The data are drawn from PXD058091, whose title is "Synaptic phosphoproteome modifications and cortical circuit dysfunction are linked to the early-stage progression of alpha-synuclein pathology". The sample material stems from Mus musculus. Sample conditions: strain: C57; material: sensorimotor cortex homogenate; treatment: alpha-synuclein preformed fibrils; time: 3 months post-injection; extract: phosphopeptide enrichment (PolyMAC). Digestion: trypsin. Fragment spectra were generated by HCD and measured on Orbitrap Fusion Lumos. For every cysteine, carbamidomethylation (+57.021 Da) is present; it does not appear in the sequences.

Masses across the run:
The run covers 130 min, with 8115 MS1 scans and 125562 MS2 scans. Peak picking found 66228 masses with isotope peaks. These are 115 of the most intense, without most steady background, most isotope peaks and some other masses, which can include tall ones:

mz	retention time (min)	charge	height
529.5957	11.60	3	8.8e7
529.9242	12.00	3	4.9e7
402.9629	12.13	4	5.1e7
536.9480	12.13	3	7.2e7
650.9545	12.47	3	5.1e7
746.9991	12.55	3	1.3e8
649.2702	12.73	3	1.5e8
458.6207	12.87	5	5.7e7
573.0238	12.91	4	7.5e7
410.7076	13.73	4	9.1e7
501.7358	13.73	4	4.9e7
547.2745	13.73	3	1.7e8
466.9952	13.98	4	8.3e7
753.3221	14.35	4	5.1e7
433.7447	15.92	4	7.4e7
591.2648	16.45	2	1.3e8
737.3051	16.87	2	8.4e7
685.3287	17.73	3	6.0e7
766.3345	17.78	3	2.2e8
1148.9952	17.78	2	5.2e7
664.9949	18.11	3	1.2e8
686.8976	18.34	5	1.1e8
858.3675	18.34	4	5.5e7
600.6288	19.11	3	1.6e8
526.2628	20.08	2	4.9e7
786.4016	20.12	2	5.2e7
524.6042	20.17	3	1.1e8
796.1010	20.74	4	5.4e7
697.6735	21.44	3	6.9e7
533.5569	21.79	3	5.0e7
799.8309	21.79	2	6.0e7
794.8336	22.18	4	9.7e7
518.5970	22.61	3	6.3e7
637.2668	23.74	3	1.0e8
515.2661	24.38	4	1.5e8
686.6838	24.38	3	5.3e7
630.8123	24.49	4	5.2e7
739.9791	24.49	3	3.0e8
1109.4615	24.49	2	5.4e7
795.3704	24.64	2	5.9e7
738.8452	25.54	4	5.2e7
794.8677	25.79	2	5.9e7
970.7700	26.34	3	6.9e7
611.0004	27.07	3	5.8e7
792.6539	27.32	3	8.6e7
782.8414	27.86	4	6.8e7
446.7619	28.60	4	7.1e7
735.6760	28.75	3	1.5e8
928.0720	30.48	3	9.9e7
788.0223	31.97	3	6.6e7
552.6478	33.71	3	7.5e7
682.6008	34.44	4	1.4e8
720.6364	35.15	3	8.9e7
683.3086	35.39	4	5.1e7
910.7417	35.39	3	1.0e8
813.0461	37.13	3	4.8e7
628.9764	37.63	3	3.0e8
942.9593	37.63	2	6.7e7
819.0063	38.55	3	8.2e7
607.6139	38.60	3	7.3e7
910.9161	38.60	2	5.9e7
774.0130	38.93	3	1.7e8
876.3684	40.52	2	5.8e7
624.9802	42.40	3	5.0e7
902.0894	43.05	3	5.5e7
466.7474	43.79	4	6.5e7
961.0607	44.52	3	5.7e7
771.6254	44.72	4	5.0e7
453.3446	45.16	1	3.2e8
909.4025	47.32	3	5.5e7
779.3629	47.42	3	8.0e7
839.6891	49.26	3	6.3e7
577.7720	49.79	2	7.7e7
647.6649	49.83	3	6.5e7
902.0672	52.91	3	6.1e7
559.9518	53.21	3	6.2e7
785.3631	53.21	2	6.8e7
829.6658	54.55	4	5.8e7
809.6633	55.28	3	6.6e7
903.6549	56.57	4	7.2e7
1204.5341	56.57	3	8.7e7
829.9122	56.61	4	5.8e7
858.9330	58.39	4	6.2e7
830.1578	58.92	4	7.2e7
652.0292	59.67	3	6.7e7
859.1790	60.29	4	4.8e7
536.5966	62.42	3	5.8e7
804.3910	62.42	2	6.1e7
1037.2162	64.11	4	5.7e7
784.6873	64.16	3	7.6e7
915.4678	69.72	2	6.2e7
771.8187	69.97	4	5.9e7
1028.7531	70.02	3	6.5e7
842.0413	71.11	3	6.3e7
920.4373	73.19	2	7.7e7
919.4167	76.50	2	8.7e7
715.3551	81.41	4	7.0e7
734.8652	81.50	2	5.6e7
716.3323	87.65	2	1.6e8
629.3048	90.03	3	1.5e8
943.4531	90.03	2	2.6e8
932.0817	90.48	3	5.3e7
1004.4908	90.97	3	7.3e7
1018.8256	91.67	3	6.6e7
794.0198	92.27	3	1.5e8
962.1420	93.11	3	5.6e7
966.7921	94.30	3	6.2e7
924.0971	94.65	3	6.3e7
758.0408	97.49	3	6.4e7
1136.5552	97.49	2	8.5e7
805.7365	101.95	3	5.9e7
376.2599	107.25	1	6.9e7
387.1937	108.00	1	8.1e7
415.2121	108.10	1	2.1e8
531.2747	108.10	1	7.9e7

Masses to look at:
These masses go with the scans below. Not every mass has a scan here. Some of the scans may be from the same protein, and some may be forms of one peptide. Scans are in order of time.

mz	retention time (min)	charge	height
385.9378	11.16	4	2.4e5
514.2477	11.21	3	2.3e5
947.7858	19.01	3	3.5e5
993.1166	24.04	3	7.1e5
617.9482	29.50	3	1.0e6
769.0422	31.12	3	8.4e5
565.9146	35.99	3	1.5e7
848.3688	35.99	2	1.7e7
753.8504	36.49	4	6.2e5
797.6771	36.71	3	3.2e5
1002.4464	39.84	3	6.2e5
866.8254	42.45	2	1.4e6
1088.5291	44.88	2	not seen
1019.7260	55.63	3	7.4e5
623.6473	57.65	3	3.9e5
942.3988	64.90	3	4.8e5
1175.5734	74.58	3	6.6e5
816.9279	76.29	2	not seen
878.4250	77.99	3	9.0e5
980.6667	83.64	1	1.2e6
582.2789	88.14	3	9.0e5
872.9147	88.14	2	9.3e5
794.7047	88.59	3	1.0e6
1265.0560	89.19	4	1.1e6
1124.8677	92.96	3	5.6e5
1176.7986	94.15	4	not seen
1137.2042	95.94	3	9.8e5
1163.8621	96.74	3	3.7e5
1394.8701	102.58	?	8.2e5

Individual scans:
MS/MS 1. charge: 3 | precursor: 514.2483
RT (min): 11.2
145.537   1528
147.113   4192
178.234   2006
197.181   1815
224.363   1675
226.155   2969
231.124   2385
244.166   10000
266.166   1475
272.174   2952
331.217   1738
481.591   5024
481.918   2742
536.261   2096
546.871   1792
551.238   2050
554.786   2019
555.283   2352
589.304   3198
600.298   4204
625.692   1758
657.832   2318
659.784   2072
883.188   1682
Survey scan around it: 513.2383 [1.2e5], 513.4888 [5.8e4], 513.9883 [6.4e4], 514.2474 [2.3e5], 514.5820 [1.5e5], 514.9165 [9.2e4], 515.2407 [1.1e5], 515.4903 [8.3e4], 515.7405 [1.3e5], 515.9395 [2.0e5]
Candidates, best first:
  KHS[Phospho]PDRQDGPVPK (0.95)
Peak assignments:
m/z 147.113: y1
m/z 244.166: y2
m/z 554.786: y10^2
m/z 266.166: b2
m/z 551.238: b9^2
m/z 226.155: y2-H2O
m/z 589.304: y11-H3PO4^2
m/z 657.832: y12-H3PO4^2
m/z 600.298: b11-H3PO4^2
m/z 481.591: precursor-H3PO4^3
m/z 555.283: y10^2 M+1

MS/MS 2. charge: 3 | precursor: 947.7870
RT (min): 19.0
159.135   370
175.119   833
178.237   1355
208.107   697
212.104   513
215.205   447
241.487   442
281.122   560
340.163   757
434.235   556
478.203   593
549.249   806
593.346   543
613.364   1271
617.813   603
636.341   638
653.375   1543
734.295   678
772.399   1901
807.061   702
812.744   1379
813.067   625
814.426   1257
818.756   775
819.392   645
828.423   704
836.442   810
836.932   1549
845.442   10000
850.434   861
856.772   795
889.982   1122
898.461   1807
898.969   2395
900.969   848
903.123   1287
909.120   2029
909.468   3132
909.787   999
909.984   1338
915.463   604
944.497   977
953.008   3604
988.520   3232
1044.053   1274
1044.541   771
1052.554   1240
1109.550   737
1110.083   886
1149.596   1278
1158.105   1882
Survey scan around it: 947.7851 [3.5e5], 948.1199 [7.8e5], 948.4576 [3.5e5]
Candidates, best first:
  ASGGSS[Phospho]PNQASKPSASLSSHNRPPVQGR (0.60)
  AS[Phospho]GGSSPNQASKPSASLSSHNRPPVQGR (0.15)
  ASGGS[Phospho]SPNQASKPSASLSSHNRPPVQGR (0.15)
Same sequence; the site is what is uncertain.
Peak assignments for the first candidate:
m/z 175.119: y1
m/z 653.375: y6
m/z 617.813: y11^2
m/z 845.442: y16^2
m/z 953.008: y18^2
m/z 988.520: y19^2
m/z 1052.554: y20^2
m/z 1158.105: y22^2
m/z 636.341: y6-NH3
m/z 836.442: y16-H2O^2
m/z 836.932: y16-NH3^2
m/z 900.969: y17-NH3^2
m/z 944.497: y18-NH3^2
m/z 1044.053: y20-NH3^2
m/z 1149.596: y22-NH3^2
m/z 212.104: int PN
m/z 340.163: int PNQ

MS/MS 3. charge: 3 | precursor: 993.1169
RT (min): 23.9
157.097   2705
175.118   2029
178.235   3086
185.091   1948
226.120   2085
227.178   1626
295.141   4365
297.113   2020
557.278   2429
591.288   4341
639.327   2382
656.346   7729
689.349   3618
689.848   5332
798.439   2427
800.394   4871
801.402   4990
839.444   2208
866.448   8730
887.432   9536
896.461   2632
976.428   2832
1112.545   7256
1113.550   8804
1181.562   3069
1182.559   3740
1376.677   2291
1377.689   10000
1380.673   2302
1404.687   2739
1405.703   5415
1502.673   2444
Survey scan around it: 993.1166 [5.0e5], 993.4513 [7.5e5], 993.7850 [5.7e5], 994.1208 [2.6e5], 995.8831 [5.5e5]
Candidates, best first:
  SPSQQRLS[Phospho]PQGQQPVS[Phospho]PQSGSPQQQR (0.60)
  SPS[Phospho]QQRLSPQGQQPVS[Phospho]PQSGSPQQQR (0.20)
  S[Phospho]PSQQRLSPQGQQPVS[Phospho]PQSGSPQQQR (0.10)
Same sequence; the site is what is uncertain.
Peak assignments for the first candidate:
m/z 175.118: y1
m/z 656.346: y5
m/z 800.394: y7
m/z 887.432: y8
m/z 1112.545: y10
m/z 185.091: b2
m/z 1502.673: b13
m/z 639.327: y5-NH3
m/z 1181.562: y11-H3PO4
m/z 591.288: y11-H3PO4^2
m/z 1377.689: y13-H3PO4
m/z 689.349: y13-H3PO4^2
m/z 866.448: b8-H3PO4
m/z 1404.687: b13-H3PO4
m/z 157.097: a2
m/z 226.120: int PQ
m/z 689.848: y13-H3PO4^2 M+1
m/z 801.402: y7 M+1
m/z 1113.550: y10 M+1
m/z 1182.559: y11-H3PO4 M+1

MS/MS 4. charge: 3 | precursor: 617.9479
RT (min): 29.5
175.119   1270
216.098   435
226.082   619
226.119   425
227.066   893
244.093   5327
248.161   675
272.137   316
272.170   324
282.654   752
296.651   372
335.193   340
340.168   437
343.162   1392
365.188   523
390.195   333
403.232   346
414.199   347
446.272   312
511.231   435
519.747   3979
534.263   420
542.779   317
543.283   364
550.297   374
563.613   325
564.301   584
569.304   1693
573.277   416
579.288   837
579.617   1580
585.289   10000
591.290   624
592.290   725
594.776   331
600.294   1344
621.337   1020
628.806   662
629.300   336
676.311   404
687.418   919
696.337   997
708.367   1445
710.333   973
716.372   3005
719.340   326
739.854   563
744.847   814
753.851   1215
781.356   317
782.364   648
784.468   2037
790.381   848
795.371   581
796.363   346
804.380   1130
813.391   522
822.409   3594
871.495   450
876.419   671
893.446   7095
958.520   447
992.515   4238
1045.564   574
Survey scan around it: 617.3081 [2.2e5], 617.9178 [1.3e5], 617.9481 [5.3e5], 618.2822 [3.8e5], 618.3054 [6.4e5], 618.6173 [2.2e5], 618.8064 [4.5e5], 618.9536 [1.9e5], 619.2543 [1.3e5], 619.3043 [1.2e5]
Candidates, best first:
  RDVYLS[Phospho]PRDDGYSTK (0.99)
Peak assignments:
m/z 248.161: y2
m/z 335.193: y3
m/z 519.747: y9^2
m/z 272.137: b2
m/z 534.263: b4
m/z 511.231: y9-NH3^2
m/z 716.372: b6-H3PO4
m/z 542.779: b9-H3PO4^2
m/z 600.294: b10-H3PO4^2
m/z 628.806: b11-H3PO4^2
m/z 710.333: b12-H3PO4^2
m/z 753.851: b13-H3PO4^2
m/z 804.380: b14-H3PO4^2
m/z 585.289: precursor-H3PO4^3
m/z 543.283: b9-H3PO4^2 M+1
Further peaks fit a co-eluting peptide: DQVANSAFVER [z=2] - y1 175.119, b2 244.093, b3 343.162, y3 403.232, b4 414.199, y4 550.297, y5 621.337, y6 708.367, y7 822.409, y8 893.446, y9 992.515

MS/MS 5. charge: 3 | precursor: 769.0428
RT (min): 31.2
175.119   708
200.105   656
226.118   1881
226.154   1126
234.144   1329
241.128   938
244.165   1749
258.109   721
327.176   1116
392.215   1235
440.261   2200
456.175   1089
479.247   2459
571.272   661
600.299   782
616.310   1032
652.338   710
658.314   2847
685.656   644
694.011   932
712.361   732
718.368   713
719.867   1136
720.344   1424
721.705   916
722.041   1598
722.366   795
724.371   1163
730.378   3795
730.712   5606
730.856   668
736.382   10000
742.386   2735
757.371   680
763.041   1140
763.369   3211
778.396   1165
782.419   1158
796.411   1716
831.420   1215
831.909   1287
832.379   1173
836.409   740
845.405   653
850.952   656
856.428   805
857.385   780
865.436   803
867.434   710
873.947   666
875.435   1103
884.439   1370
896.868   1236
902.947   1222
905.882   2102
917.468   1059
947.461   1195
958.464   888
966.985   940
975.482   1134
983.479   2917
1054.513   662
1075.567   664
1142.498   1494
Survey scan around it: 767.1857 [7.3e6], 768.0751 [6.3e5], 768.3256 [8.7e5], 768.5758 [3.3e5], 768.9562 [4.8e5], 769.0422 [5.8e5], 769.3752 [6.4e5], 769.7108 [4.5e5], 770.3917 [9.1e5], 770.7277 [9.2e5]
Candidates, best first:
  TRS[Phospho]LPDRTPFHTSLHSGTSK (0.80)
  T[Phospho]RSLPDRTPFHTSLHSGTSK (0.15)
Same sequence; the site is what is uncertain.
Peak assignments for the first candidate:
m/z 234.144: y2
m/z 392.215: y4
m/z 479.247: y5
m/z 616.310: y6
m/z 917.468: y9
m/z 1054.513: y10
m/z 778.396: y14^2
m/z 884.439: y16^2
m/z 845.405: b14^2
m/z 712.361: y7-NH3
m/z 875.435: y16-H2O^2
m/z 975.482: y18-H3PO4^2
m/z 241.128: b2-NH3
m/z 327.176: b3-H3PO4
m/z 440.261: b4-H3PO4
m/z 652.338: b6-H3PO4
m/z 796.411: b14-H3PO4^2
m/z 836.409: b14-H2O^2
m/z 736.382: precursor-H3PO4^3
m/z 763.041: precursor-H2O^3
m/z 763.369: precursor-NH3^3

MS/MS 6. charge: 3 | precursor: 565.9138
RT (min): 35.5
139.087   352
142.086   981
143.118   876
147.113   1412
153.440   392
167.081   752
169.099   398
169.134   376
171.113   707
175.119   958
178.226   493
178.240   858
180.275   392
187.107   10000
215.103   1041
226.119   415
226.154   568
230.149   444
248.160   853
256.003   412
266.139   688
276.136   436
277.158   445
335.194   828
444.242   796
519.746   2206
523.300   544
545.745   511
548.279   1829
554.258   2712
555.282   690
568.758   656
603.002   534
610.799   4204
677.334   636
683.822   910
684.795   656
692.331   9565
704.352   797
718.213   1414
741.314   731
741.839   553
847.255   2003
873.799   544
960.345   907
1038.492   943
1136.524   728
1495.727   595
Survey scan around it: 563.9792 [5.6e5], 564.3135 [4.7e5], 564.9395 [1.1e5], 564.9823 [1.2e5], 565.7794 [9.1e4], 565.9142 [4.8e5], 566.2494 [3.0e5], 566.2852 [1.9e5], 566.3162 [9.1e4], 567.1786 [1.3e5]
Relative to scan 4, this peptide measures about 156.10 Da lighter. Shared peaks include scan 4's y2, y3 and y9^2.
Candidates, best first:
  DVYLS[Phospho]PRDDGYSTK (0.99)
Peak assignments:
m/z 147.113: y1
m/z 248.160: y2
m/z 335.194: y3
m/z 555.282: y5
m/z 1038.492: y9
m/z 519.746: y9^2
m/z 741.314: y12^2
m/z 215.103: b2
m/z 230.149: y2-H2O
m/z 554.258: y10-H3PO4^2
m/z 610.799: y11-H3PO4^2
m/z 692.331: y12-H3PO4^2
m/z 187.107: a2

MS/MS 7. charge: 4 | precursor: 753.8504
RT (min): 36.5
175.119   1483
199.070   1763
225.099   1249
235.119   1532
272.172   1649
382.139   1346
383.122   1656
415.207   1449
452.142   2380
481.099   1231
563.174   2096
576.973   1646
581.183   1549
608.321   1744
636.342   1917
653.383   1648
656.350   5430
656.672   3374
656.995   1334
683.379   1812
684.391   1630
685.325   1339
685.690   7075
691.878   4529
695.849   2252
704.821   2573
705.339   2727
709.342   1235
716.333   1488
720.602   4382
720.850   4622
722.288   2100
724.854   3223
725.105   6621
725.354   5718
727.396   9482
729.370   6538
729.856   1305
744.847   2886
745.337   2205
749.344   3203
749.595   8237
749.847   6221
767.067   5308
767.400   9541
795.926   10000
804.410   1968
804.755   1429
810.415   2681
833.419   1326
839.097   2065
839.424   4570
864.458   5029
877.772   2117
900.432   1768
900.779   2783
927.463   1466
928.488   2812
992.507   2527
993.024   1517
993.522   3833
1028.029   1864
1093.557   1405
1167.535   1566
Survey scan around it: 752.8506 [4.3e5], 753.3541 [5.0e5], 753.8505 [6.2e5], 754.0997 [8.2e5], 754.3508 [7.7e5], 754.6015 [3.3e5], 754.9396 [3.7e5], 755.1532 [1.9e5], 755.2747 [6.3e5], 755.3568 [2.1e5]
Candidates, best first:
  QSS[Phospho]DSELMAQQHHAASTGLASAAGPARPR (0.45)
  QSSDS[Phospho]ELMAQQHHAASTGLASAAGPARPR (0.30)
  QS[Phospho]SDSELMAQQHHAASTGLASAAGPARPR (0.20)
Same sequence; the site is what is uncertain.
Peak assignments for the first candidate:
m/z 175.119: y1
m/z 272.172: y2
m/z 653.383: y6
m/z 691.878: y15^2
m/z 727.396: y16^2
m/z 795.926: y17^2
m/z 864.458: y18^2
m/z 928.488: y19^2
m/z 992.507: y20^2
m/z 1028.029: y21^2
m/z 685.690: y21^3
m/z 1093.557: y22^2
m/z 729.370: y22^3
m/z 767.067: y23^3
m/z 839.097: y25^3
m/z 199.070: b2-NH3
m/z 481.099: b4-NH3
m/z 749.344: precursor-H2O^4
m/z 749.595: precursor-NH3^4
m/z 749.847: precursor-NH3^4 M+1
m/z 767.400: y23^3 M+1
m/z 839.424: y25^3 M+1

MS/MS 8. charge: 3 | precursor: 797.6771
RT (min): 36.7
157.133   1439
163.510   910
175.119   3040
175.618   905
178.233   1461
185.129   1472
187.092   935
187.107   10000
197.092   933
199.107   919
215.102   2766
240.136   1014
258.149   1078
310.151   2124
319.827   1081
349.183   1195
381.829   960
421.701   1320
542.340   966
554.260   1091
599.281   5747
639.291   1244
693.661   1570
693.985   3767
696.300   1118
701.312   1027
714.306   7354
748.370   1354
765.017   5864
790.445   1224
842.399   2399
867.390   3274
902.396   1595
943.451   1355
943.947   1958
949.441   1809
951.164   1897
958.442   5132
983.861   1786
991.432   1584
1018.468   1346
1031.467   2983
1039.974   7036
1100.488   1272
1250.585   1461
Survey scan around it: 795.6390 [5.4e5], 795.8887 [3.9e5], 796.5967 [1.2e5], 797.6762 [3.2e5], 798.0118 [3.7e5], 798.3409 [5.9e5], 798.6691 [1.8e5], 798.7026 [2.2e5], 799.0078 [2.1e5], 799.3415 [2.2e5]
Against scan 6, the neutral mass is about 695.29 Da heavier. Recurring here: that scan's b2. Shifted by that mass, divided by the ion's charge: that scan's y1 to 842.399 (y7 here), y2 to 943.451 (y8 here), y5 to 1250.585 (y11 here), y9^2 to 867.390 (y15^2 here).
Candidates, best first:
  DVYLS[Phospho]PRDDGYSTKDSYSSR (0.99)
Peak assignments:
m/z 175.119: y1
m/z 349.183: y3
m/z 599.281: y5
m/z 714.306: y6
m/z 842.399: y7
m/z 421.701: y7^2
m/z 943.451: y8
m/z 1250.585: y11
m/z 867.390: y15^2
m/z 215.102: b2
m/z 696.300: y6-H2O
m/z 958.442: y17-H3PO4^2
m/z 1039.974: y18-H3PO4^2
m/z 197.092: b2-H2O
m/z 1100.488: b10-H3PO4
m/z 187.107: a2
m/z 765.017: precursor-H3PO4^3

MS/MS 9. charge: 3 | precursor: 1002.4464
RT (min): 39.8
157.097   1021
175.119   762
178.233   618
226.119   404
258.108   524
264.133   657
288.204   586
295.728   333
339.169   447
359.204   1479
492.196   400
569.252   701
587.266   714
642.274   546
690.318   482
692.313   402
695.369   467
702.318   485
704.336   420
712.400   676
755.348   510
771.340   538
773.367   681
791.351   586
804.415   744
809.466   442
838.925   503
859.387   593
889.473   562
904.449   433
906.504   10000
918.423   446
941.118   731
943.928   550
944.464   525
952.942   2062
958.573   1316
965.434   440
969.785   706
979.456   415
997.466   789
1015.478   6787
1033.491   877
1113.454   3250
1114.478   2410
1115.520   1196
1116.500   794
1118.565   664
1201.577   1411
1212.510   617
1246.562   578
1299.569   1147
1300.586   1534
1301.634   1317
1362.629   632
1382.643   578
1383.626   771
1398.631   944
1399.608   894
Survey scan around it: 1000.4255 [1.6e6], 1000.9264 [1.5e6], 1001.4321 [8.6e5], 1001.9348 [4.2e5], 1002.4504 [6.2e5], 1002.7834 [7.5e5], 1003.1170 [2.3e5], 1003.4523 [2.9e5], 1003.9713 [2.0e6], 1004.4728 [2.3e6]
Candidates, best first:
  SPPGHGAADSCPPS[Phospho]PPSAHPDPPPPTELR (0.65)
  S[Phospho]PPGHGAADSCPPSPPSAHPDPPPPTELR (0.15)
Same sequence; the site is what is uncertain.
Peak assignments for the first candidate:
m/z 175.119: y1
m/z 288.204: y2
m/z 712.400: y6
m/z 809.466: y7
m/z 906.504: y8
m/z 804.415: y15^2
m/z 339.169: b4
m/z 695.369: y6-NH3
m/z 889.473: y8-NH3
m/z 838.925: y16-H3PO4^2
m/z 264.133: b3-H2O
m/z 791.351: b17-H3PO4^2
m/z 943.928: b20-H3PO4^2
m/z 157.097: a2
m/z 969.785: precursor-H3PO4^3
m/z 258.108: int AAD

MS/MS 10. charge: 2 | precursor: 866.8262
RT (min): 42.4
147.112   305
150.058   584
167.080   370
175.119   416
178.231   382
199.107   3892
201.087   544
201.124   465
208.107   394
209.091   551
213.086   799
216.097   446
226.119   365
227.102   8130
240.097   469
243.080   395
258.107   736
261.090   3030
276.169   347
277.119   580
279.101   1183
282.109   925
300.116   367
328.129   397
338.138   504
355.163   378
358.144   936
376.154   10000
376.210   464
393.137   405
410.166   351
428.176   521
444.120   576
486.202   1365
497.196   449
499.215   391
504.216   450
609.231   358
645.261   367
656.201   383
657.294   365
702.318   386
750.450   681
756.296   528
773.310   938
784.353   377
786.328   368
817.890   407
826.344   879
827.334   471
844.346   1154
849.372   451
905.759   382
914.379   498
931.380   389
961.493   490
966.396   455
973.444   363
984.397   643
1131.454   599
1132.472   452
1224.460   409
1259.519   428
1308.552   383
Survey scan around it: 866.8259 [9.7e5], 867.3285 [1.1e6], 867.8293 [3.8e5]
Candidates, best first:
  FES[Phospho]PDSQASAEQPEM (0.90)
  FESPDS[Phospho]QASAEQPEM (0.05)
Same sequence; the site is what is uncertain.
Peak assignments for the first candidate:
m/z 150.058: y1
m/z 279.101: y2
m/z 376.154: y3
m/z 504.216: y4
m/z 277.119: b2
m/z 444.120: b3
m/z 656.201: b5
m/z 261.090: y2-H2O
m/z 358.144: y3-H2O
m/z 486.202: y4-H2O
m/z 645.261: b6-H3PO4
m/z 773.310: b7-H3PO4
m/z 844.346: b8-H3PO4
m/z 931.380: b9-H3PO4
m/z 1131.454: b11-H3PO4
m/z 1259.519: b12-H3PO4
m/z 199.107: int PE-CO
m/z 201.087: int AE
m/z 209.091: int PE-H2O
m/z 213.086: int PD
m/z 216.097: int SQ
m/z 226.119: int QP
m/z 227.102: int PE
m/z 240.097: int EQ-H2O
m/z 258.107: int EQ
m/z 355.163: int EQP
m/z 428.176: int PDSQ
m/z 499.215: int PDSQA

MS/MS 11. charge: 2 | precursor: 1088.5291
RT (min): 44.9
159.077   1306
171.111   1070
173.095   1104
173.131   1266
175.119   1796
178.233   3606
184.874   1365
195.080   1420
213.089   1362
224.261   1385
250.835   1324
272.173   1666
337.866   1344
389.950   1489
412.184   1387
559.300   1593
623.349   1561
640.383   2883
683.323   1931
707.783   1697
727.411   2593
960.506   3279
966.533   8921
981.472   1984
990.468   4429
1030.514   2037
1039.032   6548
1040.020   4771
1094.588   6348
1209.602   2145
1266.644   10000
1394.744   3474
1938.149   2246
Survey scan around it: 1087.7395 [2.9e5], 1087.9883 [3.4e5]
Candidates, best first:
  SAS[Phospho]DINLKGDQPAASPGPTLR via the M+1 peak (0.60)
  S[Phospho]ASDINLKGDQPAASPGPTLR via the M+1 peak (0.30)
Same sequence; the site is what is uncertain.
Peak assignments for the first candidate:
m/z 175.119: y1
m/z 640.383: y6
m/z 727.411: y7
m/z 966.533: y10
m/z 1094.588: y11
m/z 1209.602: y12
m/z 1266.644: y13
m/z 1394.744: y14
m/z 159.077: b2
m/z 623.349: y6-NH3
m/z 683.323: b7-H3PO4
m/z 1039.032: precursor-H3PO4^2
m/z 412.184: int DQPA

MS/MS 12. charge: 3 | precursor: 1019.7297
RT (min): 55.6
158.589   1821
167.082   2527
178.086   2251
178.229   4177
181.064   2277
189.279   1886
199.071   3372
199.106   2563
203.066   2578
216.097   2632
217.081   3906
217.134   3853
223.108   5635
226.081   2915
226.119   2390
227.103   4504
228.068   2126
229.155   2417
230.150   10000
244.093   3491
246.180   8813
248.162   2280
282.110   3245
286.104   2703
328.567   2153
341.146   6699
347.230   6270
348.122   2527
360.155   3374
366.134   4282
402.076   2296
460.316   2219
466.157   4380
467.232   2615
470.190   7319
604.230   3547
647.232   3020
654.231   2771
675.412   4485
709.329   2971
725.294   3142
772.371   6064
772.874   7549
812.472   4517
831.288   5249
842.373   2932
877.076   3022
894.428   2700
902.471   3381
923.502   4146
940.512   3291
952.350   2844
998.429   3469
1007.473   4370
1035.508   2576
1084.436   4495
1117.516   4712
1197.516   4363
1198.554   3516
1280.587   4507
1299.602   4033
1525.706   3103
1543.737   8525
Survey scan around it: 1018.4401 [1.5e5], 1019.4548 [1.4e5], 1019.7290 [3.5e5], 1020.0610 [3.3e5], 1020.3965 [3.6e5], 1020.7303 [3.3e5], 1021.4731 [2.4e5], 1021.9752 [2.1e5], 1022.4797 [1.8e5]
Candidates, best first:
  YS[Phospho]DTTDS[Phospho]DPENEPFDEDQHSQITKV (0.30)
  YS[Phospho]DTT[Phospho]DSDPENEPFDEDQHSQITKV (0.15)
  YS[Phospho]DT[Phospho]TDSDPENEPFDEDQHSQITKV (0.15)
  YSDTT[Phospho]DS[Phospho]DPENEPFDEDQHSQITKV (0.15)
Same sequence; the site is what is uncertain.
Peak assignments for the first candidate:
m/z 246.180: y2
m/z 347.230: y3
m/z 460.316: y4
m/z 675.412: y6
m/z 812.472: y7
m/z 940.512: y8
m/z 1299.602: y11
m/z 1543.737: y13
m/z 772.371: y13^2
m/z 229.155: y2-NH3
m/z 923.502: y8-NH3
m/z 1525.706: y13-H2O
m/z 348.122: b3-H3PO4
m/z 341.146: int PEN
m/z 360.155: int PFD
m/z 470.190: int PENE
m/z 772.874: y13^2 M+1

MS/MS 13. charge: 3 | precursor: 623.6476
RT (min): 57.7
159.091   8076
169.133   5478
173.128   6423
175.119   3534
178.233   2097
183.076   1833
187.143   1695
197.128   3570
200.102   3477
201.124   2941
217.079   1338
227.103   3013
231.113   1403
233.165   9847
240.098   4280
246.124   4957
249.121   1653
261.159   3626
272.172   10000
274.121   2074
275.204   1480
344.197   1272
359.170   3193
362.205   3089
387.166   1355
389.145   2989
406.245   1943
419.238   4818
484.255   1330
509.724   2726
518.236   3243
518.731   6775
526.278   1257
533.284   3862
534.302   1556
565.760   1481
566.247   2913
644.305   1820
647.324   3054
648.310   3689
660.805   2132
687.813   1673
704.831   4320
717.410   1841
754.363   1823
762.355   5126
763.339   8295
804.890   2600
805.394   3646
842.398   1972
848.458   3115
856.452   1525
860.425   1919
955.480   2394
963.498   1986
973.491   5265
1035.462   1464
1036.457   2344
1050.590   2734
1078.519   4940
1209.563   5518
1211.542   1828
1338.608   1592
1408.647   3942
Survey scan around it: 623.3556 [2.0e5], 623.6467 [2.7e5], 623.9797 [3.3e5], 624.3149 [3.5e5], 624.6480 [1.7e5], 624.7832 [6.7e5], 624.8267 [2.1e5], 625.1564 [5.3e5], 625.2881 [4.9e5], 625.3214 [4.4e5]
Candidates, best first:
  IFTVAQMDDNSIQMKK (0.99)
Peak assignments:
m/z 275.204: y2
m/z 406.245: y3
m/z 534.302: y4
m/z 848.458: y7
m/z 963.498: y8
m/z 1078.519: y9
m/z 1209.563: y10
m/z 1408.647: y12
m/z 704.831: y12^2
m/z 754.363: y13^2
m/z 804.890: y14^2
m/z 261.159: b2
m/z 362.205: b3
m/z 717.410: y6-NH3
m/z 660.805: y11-NH3^2
m/z 344.197: b3-H2O
m/z 233.165: a2
m/z 805.394: y14^2 M+1

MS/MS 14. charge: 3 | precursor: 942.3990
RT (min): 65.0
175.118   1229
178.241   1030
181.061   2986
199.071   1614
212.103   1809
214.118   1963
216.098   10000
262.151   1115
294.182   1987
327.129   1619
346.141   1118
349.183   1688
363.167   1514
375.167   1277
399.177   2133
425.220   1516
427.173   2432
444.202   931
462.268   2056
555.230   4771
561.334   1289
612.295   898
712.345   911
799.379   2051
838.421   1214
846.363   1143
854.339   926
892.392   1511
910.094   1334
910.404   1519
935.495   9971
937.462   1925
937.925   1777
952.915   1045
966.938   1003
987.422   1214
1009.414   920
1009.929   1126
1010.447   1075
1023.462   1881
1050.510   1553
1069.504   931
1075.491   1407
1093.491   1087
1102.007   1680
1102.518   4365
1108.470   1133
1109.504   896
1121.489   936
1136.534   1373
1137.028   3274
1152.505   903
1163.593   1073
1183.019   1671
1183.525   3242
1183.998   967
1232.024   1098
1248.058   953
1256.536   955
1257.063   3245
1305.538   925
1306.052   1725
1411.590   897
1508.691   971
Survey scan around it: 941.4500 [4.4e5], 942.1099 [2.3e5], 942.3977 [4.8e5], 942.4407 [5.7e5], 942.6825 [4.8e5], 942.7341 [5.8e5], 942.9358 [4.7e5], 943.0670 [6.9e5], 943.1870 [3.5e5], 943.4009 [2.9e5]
Candidates, best first:
  SQFSESESRS[Phospho]PLEEESHSTWMFK (0.65)
  SQFSESES[Phospho]RSPLEEESHSTWMFK (0.15)
  SQFSES[Phospho]ESRSPLEEESHSTWMFK (0.05)
Same sequence; the site is what is uncertain.
Peak assignments for the first candidate:
m/z 294.182: y2
m/z 425.220: y3
m/z 712.345: y5
m/z 799.379: y6
m/z 1023.462: y8
m/z 1152.505: y9
m/z 1232.024: y20^2
m/z 1305.538: y21^2
m/z 216.098: b2
m/z 363.167: b3
m/z 966.938: y16-H3PO4^2
m/z 1183.019: y20-H3PO4^2
m/z 1256.536: y21-H3PO4^2
m/z 199.071: b2-NH3
m/z 346.141: b3-NH3
m/z 375.167: int STW
m/z 1183.525: y20-H3PO4^2 M+1

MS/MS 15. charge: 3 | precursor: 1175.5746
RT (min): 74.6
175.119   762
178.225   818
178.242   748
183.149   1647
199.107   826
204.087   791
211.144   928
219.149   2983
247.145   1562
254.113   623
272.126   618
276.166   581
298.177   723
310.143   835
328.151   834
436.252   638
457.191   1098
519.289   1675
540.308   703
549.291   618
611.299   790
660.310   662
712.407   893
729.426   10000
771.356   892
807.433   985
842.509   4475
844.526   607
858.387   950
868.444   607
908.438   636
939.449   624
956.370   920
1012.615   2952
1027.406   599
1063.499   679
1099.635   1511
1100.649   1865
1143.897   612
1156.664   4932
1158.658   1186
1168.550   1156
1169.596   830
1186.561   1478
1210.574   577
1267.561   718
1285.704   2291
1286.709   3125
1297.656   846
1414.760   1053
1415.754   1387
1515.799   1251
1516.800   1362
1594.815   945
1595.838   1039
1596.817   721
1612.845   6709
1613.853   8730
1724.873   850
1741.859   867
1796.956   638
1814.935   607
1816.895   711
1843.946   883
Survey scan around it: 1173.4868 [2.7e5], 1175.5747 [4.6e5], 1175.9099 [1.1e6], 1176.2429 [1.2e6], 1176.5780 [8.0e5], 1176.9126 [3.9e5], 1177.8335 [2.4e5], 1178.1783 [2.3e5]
Candidates, best first:
  FVSDS[Phospho]PKDAKEPLSTTEPTEEGSGILPLGSVTR (0.80)
  FVS[Phospho]DSPKDAKEPLSTTEPTEEGSGILPLGSVTR (0.15)
Same sequence; the site is what is uncertain.
Peak assignments for the first candidate:
m/z 175.119: y1
m/z 276.166: y2
m/z 519.289: y5
m/z 729.426: y7
m/z 842.509: y8
m/z 1012.615: y10
m/z 1099.635: y11
m/z 1156.664: y12
m/z 1285.704: y13
m/z 1414.760: y14
m/z 1515.799: y15
m/z 1612.845: y16
m/z 247.145: b2
m/z 956.370: b8
m/z 1027.406: b9
m/z 712.407: y7-NH3
m/z 1594.815: y16-H2O
m/z 1595.838: y16-NH3
m/z 1724.873: y17-NH3
m/z 858.387: b8-H3PO4
m/z 1186.561: b11-H3PO4
m/z 219.149: a2
m/z 183.149: int PL-CO
m/z 199.107: int PT
m/z 211.144: int PL
m/z 298.177: int PLS
m/z 328.151: int TEP
m/z 457.191: int EPTE
m/z 1286.709: y13 M+1
m/z 1415.754: y14 M+1
m/z 1516.800: y15 M+1
m/z 1613.853: y16 M+1

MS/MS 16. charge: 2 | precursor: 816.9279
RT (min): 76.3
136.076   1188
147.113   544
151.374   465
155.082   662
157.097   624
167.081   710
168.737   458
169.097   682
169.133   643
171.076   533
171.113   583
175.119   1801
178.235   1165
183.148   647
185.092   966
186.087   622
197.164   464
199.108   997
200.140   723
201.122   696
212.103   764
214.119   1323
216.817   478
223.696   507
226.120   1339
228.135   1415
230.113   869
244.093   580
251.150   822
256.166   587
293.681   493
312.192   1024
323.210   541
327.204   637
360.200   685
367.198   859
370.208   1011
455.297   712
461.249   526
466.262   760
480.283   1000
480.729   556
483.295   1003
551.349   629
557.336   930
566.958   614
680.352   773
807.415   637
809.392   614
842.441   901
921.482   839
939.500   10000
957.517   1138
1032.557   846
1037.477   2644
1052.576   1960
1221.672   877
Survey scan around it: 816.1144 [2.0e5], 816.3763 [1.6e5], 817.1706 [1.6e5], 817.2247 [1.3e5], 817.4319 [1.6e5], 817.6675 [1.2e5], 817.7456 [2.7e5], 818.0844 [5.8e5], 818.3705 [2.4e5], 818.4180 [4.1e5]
Candidates, best first:
  GVVNILPGSGS[Phospho]LVGQR (0.50)
  GVVNILPGS[Phospho]GSLVGQR (0.45)
Same sequence; the site is what is uncertain.
Peak assignments for the first candidate:
m/z 175.119: y1
m/z 360.200: y3
m/z 1037.477: y10
m/z 157.097: b2
m/z 256.166: b3
m/z 370.208: b4
m/z 483.295: b5
m/z 842.441: y9-H3PO4
m/z 939.500: y10-H3PO4
m/z 1052.576: y11-H3PO4
m/z 680.352: y13-H2O^2
m/z 466.262: b5-NH3
m/z 455.297: a5
m/z 327.204: int VNI

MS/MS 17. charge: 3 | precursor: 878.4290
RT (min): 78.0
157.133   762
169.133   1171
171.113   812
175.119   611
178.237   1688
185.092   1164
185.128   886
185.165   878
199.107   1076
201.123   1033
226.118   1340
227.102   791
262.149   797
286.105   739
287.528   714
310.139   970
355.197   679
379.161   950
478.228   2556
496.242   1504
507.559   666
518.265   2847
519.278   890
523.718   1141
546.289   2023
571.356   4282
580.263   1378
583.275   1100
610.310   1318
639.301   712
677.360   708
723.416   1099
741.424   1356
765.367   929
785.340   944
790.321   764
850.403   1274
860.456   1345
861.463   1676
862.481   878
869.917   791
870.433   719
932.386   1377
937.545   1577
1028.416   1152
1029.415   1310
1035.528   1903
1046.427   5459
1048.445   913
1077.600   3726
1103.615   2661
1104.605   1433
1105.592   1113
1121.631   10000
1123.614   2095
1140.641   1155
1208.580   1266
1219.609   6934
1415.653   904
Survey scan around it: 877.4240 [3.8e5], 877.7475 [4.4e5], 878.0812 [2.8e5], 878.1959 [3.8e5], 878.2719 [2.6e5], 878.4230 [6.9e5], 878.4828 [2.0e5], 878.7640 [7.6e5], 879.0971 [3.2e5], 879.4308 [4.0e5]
Candidates, best first:
  EPTSVSDSENIAAIPSPVTS[Phospho]PVLSR (0.80)
  EPTSVSDSENIAAIPSPVT[Phospho]SPVLSR (0.10)
Same sequence; the site is what is uncertain.
Peak assignments for the first candidate:
m/z 175.119: y1
m/z 262.149: y2
m/z 571.356: y5
m/z 1035.528: y9
m/z 518.265: y9^2
m/z 1219.609: y11
m/z 610.310: y11^2
m/z 227.102: b2
m/z 932.386: b9
m/z 1046.427: b10
m/z 741.424: y7-H3PO4
m/z 937.545: y9-H3PO4
m/z 1121.631: y11-H3PO4
m/z 310.139: b3-H2O
m/z 496.242: b5-H2O
m/z 583.275: b6-H2O
m/z 1028.416: b10-H2O
m/z 199.107: a2
m/z 157.133: int IA-CO
m/z 185.092: int PS
m/z 185.128: int IA
m/z 201.123: int VT
m/z 1029.415: b10-H2O M+1

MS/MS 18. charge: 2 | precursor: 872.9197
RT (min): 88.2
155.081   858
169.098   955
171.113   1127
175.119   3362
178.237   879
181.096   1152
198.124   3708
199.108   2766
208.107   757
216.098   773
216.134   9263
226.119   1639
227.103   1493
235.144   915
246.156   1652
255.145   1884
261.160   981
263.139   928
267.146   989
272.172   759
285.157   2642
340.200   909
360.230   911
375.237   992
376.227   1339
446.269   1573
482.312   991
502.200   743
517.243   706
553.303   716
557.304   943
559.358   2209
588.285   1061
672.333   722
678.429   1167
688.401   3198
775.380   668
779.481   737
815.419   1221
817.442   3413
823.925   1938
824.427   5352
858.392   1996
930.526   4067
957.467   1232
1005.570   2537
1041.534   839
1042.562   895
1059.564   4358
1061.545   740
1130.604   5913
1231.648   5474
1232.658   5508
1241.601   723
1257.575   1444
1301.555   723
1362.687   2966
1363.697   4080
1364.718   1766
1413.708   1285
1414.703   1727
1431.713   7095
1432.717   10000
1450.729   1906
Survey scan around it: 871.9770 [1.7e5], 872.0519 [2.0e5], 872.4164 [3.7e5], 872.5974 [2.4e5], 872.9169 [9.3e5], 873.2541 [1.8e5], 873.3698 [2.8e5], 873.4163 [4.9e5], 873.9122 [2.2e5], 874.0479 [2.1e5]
Candidates, best first:
  SKS[Phospho]MTAELEELASIR (0.90)
Peak assignments:
m/z 175.119: y1
m/z 375.237: y3
m/z 446.269: y4
m/z 559.358: y5
m/z 688.401: y6
m/z 817.442: y7
m/z 930.526: y8
m/z 1059.564: y9
m/z 1130.604: y10
m/z 1231.648: y11
m/z 1362.687: y12
m/z 216.134: b2
m/z 1042.562: y9-NH3
m/z 557.304: y10-NH3^2
m/z 1431.713: y13-H3PO4
m/z 198.124: b2-H2O
m/z 199.108: b2-NH3
m/z 285.157: b3-H3PO4
m/z 517.243: b5-H3PO4
m/z 588.285: b6-H3PO4
m/z 823.925: precursor-H3PO4^2
m/z 1232.658: y11 M+1
m/z 1363.697: y12 M+1
m/z 1432.717: y13-H3PO4 M+1

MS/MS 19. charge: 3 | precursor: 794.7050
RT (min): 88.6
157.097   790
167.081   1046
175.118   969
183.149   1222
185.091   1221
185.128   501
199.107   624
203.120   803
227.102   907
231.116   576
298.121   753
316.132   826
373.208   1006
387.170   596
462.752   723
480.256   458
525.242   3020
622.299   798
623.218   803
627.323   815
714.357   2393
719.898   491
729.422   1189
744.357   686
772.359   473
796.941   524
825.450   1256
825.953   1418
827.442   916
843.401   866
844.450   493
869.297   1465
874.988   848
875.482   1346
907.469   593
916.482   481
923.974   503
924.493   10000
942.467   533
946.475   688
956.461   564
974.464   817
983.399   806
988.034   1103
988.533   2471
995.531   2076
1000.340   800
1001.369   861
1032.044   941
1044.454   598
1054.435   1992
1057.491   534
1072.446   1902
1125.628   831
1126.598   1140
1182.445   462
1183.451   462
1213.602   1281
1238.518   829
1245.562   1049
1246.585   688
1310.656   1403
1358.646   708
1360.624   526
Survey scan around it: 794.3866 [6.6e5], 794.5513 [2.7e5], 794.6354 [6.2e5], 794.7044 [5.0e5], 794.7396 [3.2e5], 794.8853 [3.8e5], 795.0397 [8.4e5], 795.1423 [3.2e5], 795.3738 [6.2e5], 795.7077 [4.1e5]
Candidates, best first:
  [Acetyl]-AGRES[Phospho]PPPSAPSMAPISFGFTR (0.99)
Peak assignments:
m/z 175.118: y1
m/z 480.256: y4
m/z 627.323: y5
m/z 714.357: y6
m/z 827.442: y7
m/z 924.493: y8
m/z 462.752: y8^2
m/z 995.531: y9
m/z 1213.602: y11
m/z 1310.656: y12
m/z 623.218: b5
m/z 1072.446: b10
m/z 907.469: y8-NH3
m/z 525.242: b5-H3PO4
m/z 622.299: b6-H3PO4
m/z 983.399: b9-H2O
m/z 974.464: b10-H3PO4
m/z 1054.435: b10-H2O
m/z 1238.518: b12-H2O
m/z 1360.624: b14-H3PO4
m/z 1044.454: a10
m/z 157.097: int PS-CO
m/z 167.081: int PS-H2O
m/z 185.091: int PS
m/z 298.121: int PSM-H2O
m/z 316.132: int PSM
m/z 387.170: int APSM
Further peaks fit a co-eluting peptide: MVIGMDVAASEFYR [z=2] - b2 231.116, y6 772.359, y7 843.401, y8 942.467, y9 1057.491, y11 1245.562, y12 1358.646

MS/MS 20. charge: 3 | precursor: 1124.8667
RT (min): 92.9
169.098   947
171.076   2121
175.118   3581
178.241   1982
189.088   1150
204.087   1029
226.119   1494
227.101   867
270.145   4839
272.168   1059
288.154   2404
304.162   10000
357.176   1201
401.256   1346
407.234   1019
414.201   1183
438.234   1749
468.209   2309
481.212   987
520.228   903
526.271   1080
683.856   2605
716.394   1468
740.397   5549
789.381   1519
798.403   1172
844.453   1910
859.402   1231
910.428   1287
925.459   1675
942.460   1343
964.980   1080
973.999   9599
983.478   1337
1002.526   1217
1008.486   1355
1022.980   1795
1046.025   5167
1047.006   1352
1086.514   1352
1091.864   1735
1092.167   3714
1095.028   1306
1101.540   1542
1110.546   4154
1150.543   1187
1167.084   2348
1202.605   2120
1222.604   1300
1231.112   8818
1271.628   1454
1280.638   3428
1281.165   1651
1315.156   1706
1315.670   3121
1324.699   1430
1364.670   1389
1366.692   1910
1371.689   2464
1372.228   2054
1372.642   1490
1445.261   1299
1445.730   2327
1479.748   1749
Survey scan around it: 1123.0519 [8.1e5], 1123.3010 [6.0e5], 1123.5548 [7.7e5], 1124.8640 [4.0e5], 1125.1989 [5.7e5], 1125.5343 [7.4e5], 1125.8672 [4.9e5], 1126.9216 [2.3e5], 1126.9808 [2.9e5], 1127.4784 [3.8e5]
Candidates, best first:
  STVFLS[Phospho]VGAIEGSPPSADLPS[Phospho]LQPSRSIDER (0.35)
  STVFLS[Phospho]VGAIEGSPPSADLPSLQPSRS[Phospho]IDER (0.25)
  STVFLS[Phospho]VGAIEGSPPSADLPSLQPS[Phospho]RSIDER (0.25)
Same sequence; the site is what is uncertain.
Peak assignments for the first candidate:
m/z 175.118: y1
m/z 304.162: y2
m/z 789.381: y13^2
m/z 1022.980: y18^2
m/z 1095.028: y20^2
m/z 189.088: b2
m/z 288.154: b3
m/z 942.460: y8-NH3
m/z 1366.692: y12-H3PO4
m/z 683.856: y12-H3PO4^2
m/z 740.397: y13-H3PO4^2
m/z 925.459: y17-H3PO4^2
m/z 973.999: y18-H3PO4^2
m/z 1046.025: y20-H3PO4^2
m/z 1086.514: y20-NH3^2
m/z 1110.546: y21-H3PO4^2
m/z 1150.543: y21-H2O^2
m/z 1167.084: y22-H3PO4^2
m/z 1202.605: y23-H3PO4^2
m/z 1231.112: y24-H3PO4^2
m/z 1280.638: y25-H3PO4^2
m/z 171.076: b2-H2O
m/z 270.145: b3-H2O
m/z 716.394: b7-H3PO4
m/z 844.453: b9-H3PO4
m/z 226.119: int QP
m/z 468.209: int PPSAD

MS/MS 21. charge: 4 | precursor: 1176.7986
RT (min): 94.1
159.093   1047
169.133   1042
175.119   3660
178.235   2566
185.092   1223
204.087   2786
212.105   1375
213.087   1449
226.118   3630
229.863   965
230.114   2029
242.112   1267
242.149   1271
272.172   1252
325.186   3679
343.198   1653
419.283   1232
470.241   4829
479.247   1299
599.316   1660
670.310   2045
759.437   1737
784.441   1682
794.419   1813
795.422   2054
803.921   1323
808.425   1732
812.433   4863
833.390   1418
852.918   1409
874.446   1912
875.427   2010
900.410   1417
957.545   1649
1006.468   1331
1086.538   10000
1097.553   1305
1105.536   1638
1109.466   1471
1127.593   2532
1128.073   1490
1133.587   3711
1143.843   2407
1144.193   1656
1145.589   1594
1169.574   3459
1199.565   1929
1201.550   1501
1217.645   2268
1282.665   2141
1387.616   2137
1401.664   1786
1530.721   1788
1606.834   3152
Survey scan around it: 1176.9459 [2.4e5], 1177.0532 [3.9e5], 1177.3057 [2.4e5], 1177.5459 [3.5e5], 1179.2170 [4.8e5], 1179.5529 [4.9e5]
Candidates, best first:
  QTLPPFQPQITDDYGLDNFDTQFTSEPVQLT[Phospho]PDDEDVIKR via the M+1 peak (0.70)
  QTLPPFQPQITDDYGLDN[Deamidated]FDTQFTSEPVQLT[Phospho]PDDEDVIKR (0.15)
Either deamidation, or the instrument picked a heavier isotope.
Peak assignments for the first candidate:
m/z 175.119: y1
m/z 759.437: y6
m/z 1086.538: y9
m/z 852.918: y14^2
m/z 1199.565: y20^2
m/z 1387.616: y23^2
m/z 230.114: b2
m/z 343.198: b3
m/z 812.433: b7
m/z 1169.574: y10-H3PO4
m/z 1282.665: y11-H3PO4
m/z 1606.834: y14-H3PO4
m/z 803.921: y14-H3PO4^2
m/z 212.105: b2-H2O
m/z 213.087: b2-NH3
m/z 325.186: b3-H2O
m/z 794.419: b7-H2O
m/z 1133.587: b10-NH3
m/z 784.441: a7
m/z 226.118: int QP
m/z 242.149: int QI
m/z 470.241: int PPFQ
m/z 795.422: b7-H2O M+1

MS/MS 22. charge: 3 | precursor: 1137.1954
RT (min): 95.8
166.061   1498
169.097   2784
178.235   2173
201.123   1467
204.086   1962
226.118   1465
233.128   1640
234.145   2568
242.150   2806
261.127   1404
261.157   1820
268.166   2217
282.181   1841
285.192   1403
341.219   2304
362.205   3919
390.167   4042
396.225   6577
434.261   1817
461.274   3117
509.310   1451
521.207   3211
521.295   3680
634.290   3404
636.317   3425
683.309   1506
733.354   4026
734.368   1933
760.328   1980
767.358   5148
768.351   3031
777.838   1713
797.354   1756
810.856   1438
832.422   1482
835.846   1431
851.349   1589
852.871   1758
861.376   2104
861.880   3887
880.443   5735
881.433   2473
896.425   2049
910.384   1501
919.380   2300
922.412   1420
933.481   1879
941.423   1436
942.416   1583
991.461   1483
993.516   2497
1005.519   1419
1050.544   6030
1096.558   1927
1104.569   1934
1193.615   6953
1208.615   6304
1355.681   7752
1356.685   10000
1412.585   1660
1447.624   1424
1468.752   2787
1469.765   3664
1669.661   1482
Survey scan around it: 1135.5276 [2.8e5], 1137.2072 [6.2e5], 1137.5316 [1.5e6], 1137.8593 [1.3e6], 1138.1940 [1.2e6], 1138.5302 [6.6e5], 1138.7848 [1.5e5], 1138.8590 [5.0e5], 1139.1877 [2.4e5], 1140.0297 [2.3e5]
Candidates, best first:
  LQSTEFS[Phospho]PSGSEAGSPGLQIYPYEMLVVTNK (0.50)
  LQS[Phospho]TEFSPSGSEAGSPGLQIYPYEMLVVTNK (0.10)
  LQSTEFSPSGSEAGS[Phospho]PGLQIYPYEMLVVTNK (0.10)
  LQST[Phospho]EFSPSGSEAGSPGLQIYPYEMLVVTNK (0.10)
Same sequence; the site is what is uncertain.
Peak assignments for the first candidate:
m/z 261.157: y2
m/z 362.205: y3
m/z 461.274: y4
m/z 1096.558: y9
m/z 1193.615: y10
m/z 1356.685: y11
m/z 1469.765: y12
m/z 242.150: b2
m/z 1447.624: b15-H3PO4
m/z 268.166: int PGL
m/z 390.167: int PYE
m/z 396.225: int PGLQ
m/z 509.310: int PGLQI
m/z 521.207: int PYEM
m/z 634.290: int PYEML
m/z 733.354: int PYEMLV

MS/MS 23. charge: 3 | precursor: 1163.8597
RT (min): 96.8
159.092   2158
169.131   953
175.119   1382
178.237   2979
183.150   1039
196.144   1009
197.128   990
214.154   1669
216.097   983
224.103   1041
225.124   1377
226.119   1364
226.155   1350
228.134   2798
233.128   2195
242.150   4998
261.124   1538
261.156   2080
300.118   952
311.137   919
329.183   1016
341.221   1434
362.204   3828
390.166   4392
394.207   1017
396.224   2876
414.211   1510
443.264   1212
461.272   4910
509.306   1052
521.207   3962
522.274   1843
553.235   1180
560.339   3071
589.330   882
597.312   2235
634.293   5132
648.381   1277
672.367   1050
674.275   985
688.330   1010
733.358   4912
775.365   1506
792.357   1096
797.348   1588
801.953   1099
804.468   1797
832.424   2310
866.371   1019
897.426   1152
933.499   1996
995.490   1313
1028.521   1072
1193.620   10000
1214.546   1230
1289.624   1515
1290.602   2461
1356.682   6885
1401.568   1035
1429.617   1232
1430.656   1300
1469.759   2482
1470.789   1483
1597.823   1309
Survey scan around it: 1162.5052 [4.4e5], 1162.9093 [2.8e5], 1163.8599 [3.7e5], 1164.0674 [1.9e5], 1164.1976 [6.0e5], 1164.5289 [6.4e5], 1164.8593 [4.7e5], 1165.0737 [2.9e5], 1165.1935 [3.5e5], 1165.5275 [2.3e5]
Candidates, best first:
  LQSTEFS[Phospho]PSGSEAGS[Phospho]PGLQIYPYEMLVVTNK (0.45)
  LQST[Phospho]EFSPSGSEAGS[Phospho]PGLQIYPYEMLVVTNK (0.10)
  LQSTEFSPS[Phospho]GSEAGS[Phospho]PGLQIYPYEMLVVTNK (0.05)
  LQSTEFS[Phospho]PS[Phospho]GSEAGSPGLQIYPYEMLVVTNK (0.05)
Same sequence; the site is what is uncertain.
Peak assignments for the first candidate:
m/z 261.156: y2
m/z 362.204: y3
m/z 461.272: y4
m/z 560.339: y5
m/z 804.468: y7
m/z 933.499: y8
m/z 1193.620: y10
m/z 597.312: y10^2
m/z 1356.682: y11
m/z 1469.759: y12
m/z 1597.823: y13
m/z 242.150: b2
m/z 329.183: b3
m/z 1401.568: b13
m/z 443.264: y4-H2O
m/z 225.124: b2-NH3
m/z 688.330: b6-H2O
m/z 775.365: b7-H3PO4
m/z 214.154: a2
m/z 216.097: int QS
m/z 233.128: int YP-CO
m/z 261.124: int YP
m/z 390.166: int PYE
m/z 396.224: int PGLQ
m/z 509.306: int PGLQI
m/z 521.207: int PYEM
m/z 634.293: int PYEML
m/z 672.367: int PGLQIY
m/z 733.358: int PYEMLV

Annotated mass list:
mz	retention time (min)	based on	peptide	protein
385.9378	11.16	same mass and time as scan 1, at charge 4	KHS[Phospho]PDRQDGPVPK	Gpkow
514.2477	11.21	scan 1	KHS[Phospho]PDRQDGPVPK	Gpkow
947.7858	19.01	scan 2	ASGGSS[Phospho]PNQASKPSASLSSHNRPPVQGR (site uncertain)	Syn3
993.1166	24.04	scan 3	SPSQQRLS[Phospho]PQGQQPVS[Phospho]PQSGSPQQQR (site uncertain)	Syn3
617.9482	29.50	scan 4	RDVYLS[Phospho]PRDDGYSTK	Rbmxl1 (or a close relative)
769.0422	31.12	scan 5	TRS[Phospho]LPDRTPFHTSLHSGTSK (site uncertain)	Dmtn
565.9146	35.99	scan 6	DVYLS[Phospho]PRDDGYSTK	Rbmxl1 (or a close relative)
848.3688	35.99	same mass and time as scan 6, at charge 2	DVYLS[Phospho]PRDDGYSTK	Rbmxl1 (or a close relative)
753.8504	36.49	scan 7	QSS[Phospho]DSELMAQQHHAASTGLASAAGPARPR (site uncertain)	Shank3
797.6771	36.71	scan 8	DVYLS[Phospho]PRDDGYSTKDSYSSR	Rbmxl1 (or a close relative)
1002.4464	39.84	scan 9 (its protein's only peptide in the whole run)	SPPGHGAADSCPPS[Phospho]PPSAHPDPPPPTELR (site uncertain)	Epb41l3 (rests on one peptide)
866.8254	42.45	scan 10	FES[Phospho]PDSQASAEQPEM (site uncertain)	Vps26a
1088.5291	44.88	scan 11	SAS[Phospho]DINLKGDQPAASPGPTLR via the M+1 peak (site uncertain)	Shank3
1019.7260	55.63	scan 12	YS[Phospho]DTTDS[Phospho]DPENEPFDEDQHSQITKV (only a guess)	Pten, if the peptide is right
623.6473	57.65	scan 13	IFTVAQMDDNSIQMKK	Slc12a5 (or a close relative)
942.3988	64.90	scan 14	SQFSESESRS[Phospho]PLEEESHSTWMFK (site uncertain)	Kiaa1671
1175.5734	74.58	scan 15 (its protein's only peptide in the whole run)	FVSDS[Phospho]PKDAKEPLSTTEPTEEGSGILPLGSVTR (site uncertain)	Mprip (rests on one peptide)
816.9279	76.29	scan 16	GVVNILPGSGS[Phospho]LVGQR (site uncertain)	Aldh1l1
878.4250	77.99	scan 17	EPTSVSDSENIAAIPSPVTS[Phospho]PVLSR (site uncertain)	Ddhd1
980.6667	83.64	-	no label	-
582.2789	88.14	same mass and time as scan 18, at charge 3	SKS[Phospho]MTAELEELASIR	Shank3
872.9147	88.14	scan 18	SKS[Phospho]MTAELEELASIR	Shank3
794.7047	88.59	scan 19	[Acetyl]-AGRES[Phospho]PPPSAPSMAPISFGFTR	Gpkow
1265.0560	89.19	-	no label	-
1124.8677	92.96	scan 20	STVFLS[Phospho]VGAIEGSPPSADLPS[Phospho]LQPSRSIDER (site uncertain)	Shank3
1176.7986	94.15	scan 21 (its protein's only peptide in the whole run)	QTLPPFQPQITDDYGLDNFDTQFTSEPVQLT[Phospho]PDDEDVIKR via the M+1 peak (uncertain)	Prkcz (rests on one peptide)
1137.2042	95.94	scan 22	LQSTEFS[Phospho]PSGSEAGSPGLQIYPYEMLVVTNK (uncertain)	a variant or close relative of Dmtn, if the peptide is right
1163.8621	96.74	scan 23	LQSTEFS[Phospho]PSGSEAGS[Phospho]PGLQIYPYEMLVVTNK (only a guess)	a variant or close relative of Dmtn, if the peptide is right
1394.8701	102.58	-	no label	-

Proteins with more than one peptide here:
- Scans 1 and 19: 2 peptides of G-patch domain and KOW motifs-containing protein (Gpkow, Q56A08). These scans cover residues 2-23 and 346-358 of its 488 residues.
- Scans 2 and 3: 2 peptides of Synapsin-3 (Syn3, Q8JZP2). These scans cover residues 454-479 and 489-516 of its 579 residues.
- Scans 4, 6 and 8: 3 peptides of RNA binding motif protein, X-linked-like-1 (Rbmxl1, Q91VM5). These scans cover residues 200-220 of its 388 residues. Each could also come from a close relative.
- Scans 7, 11, 18 and 20: 4 peptides of SH3 and multiple ankyrin repeat domains protein 3 (Shank3, Q4ACU6). These scans cover residues 373-393, 692-706, 1027-1057 and 1436-1464 of its 1730 residues.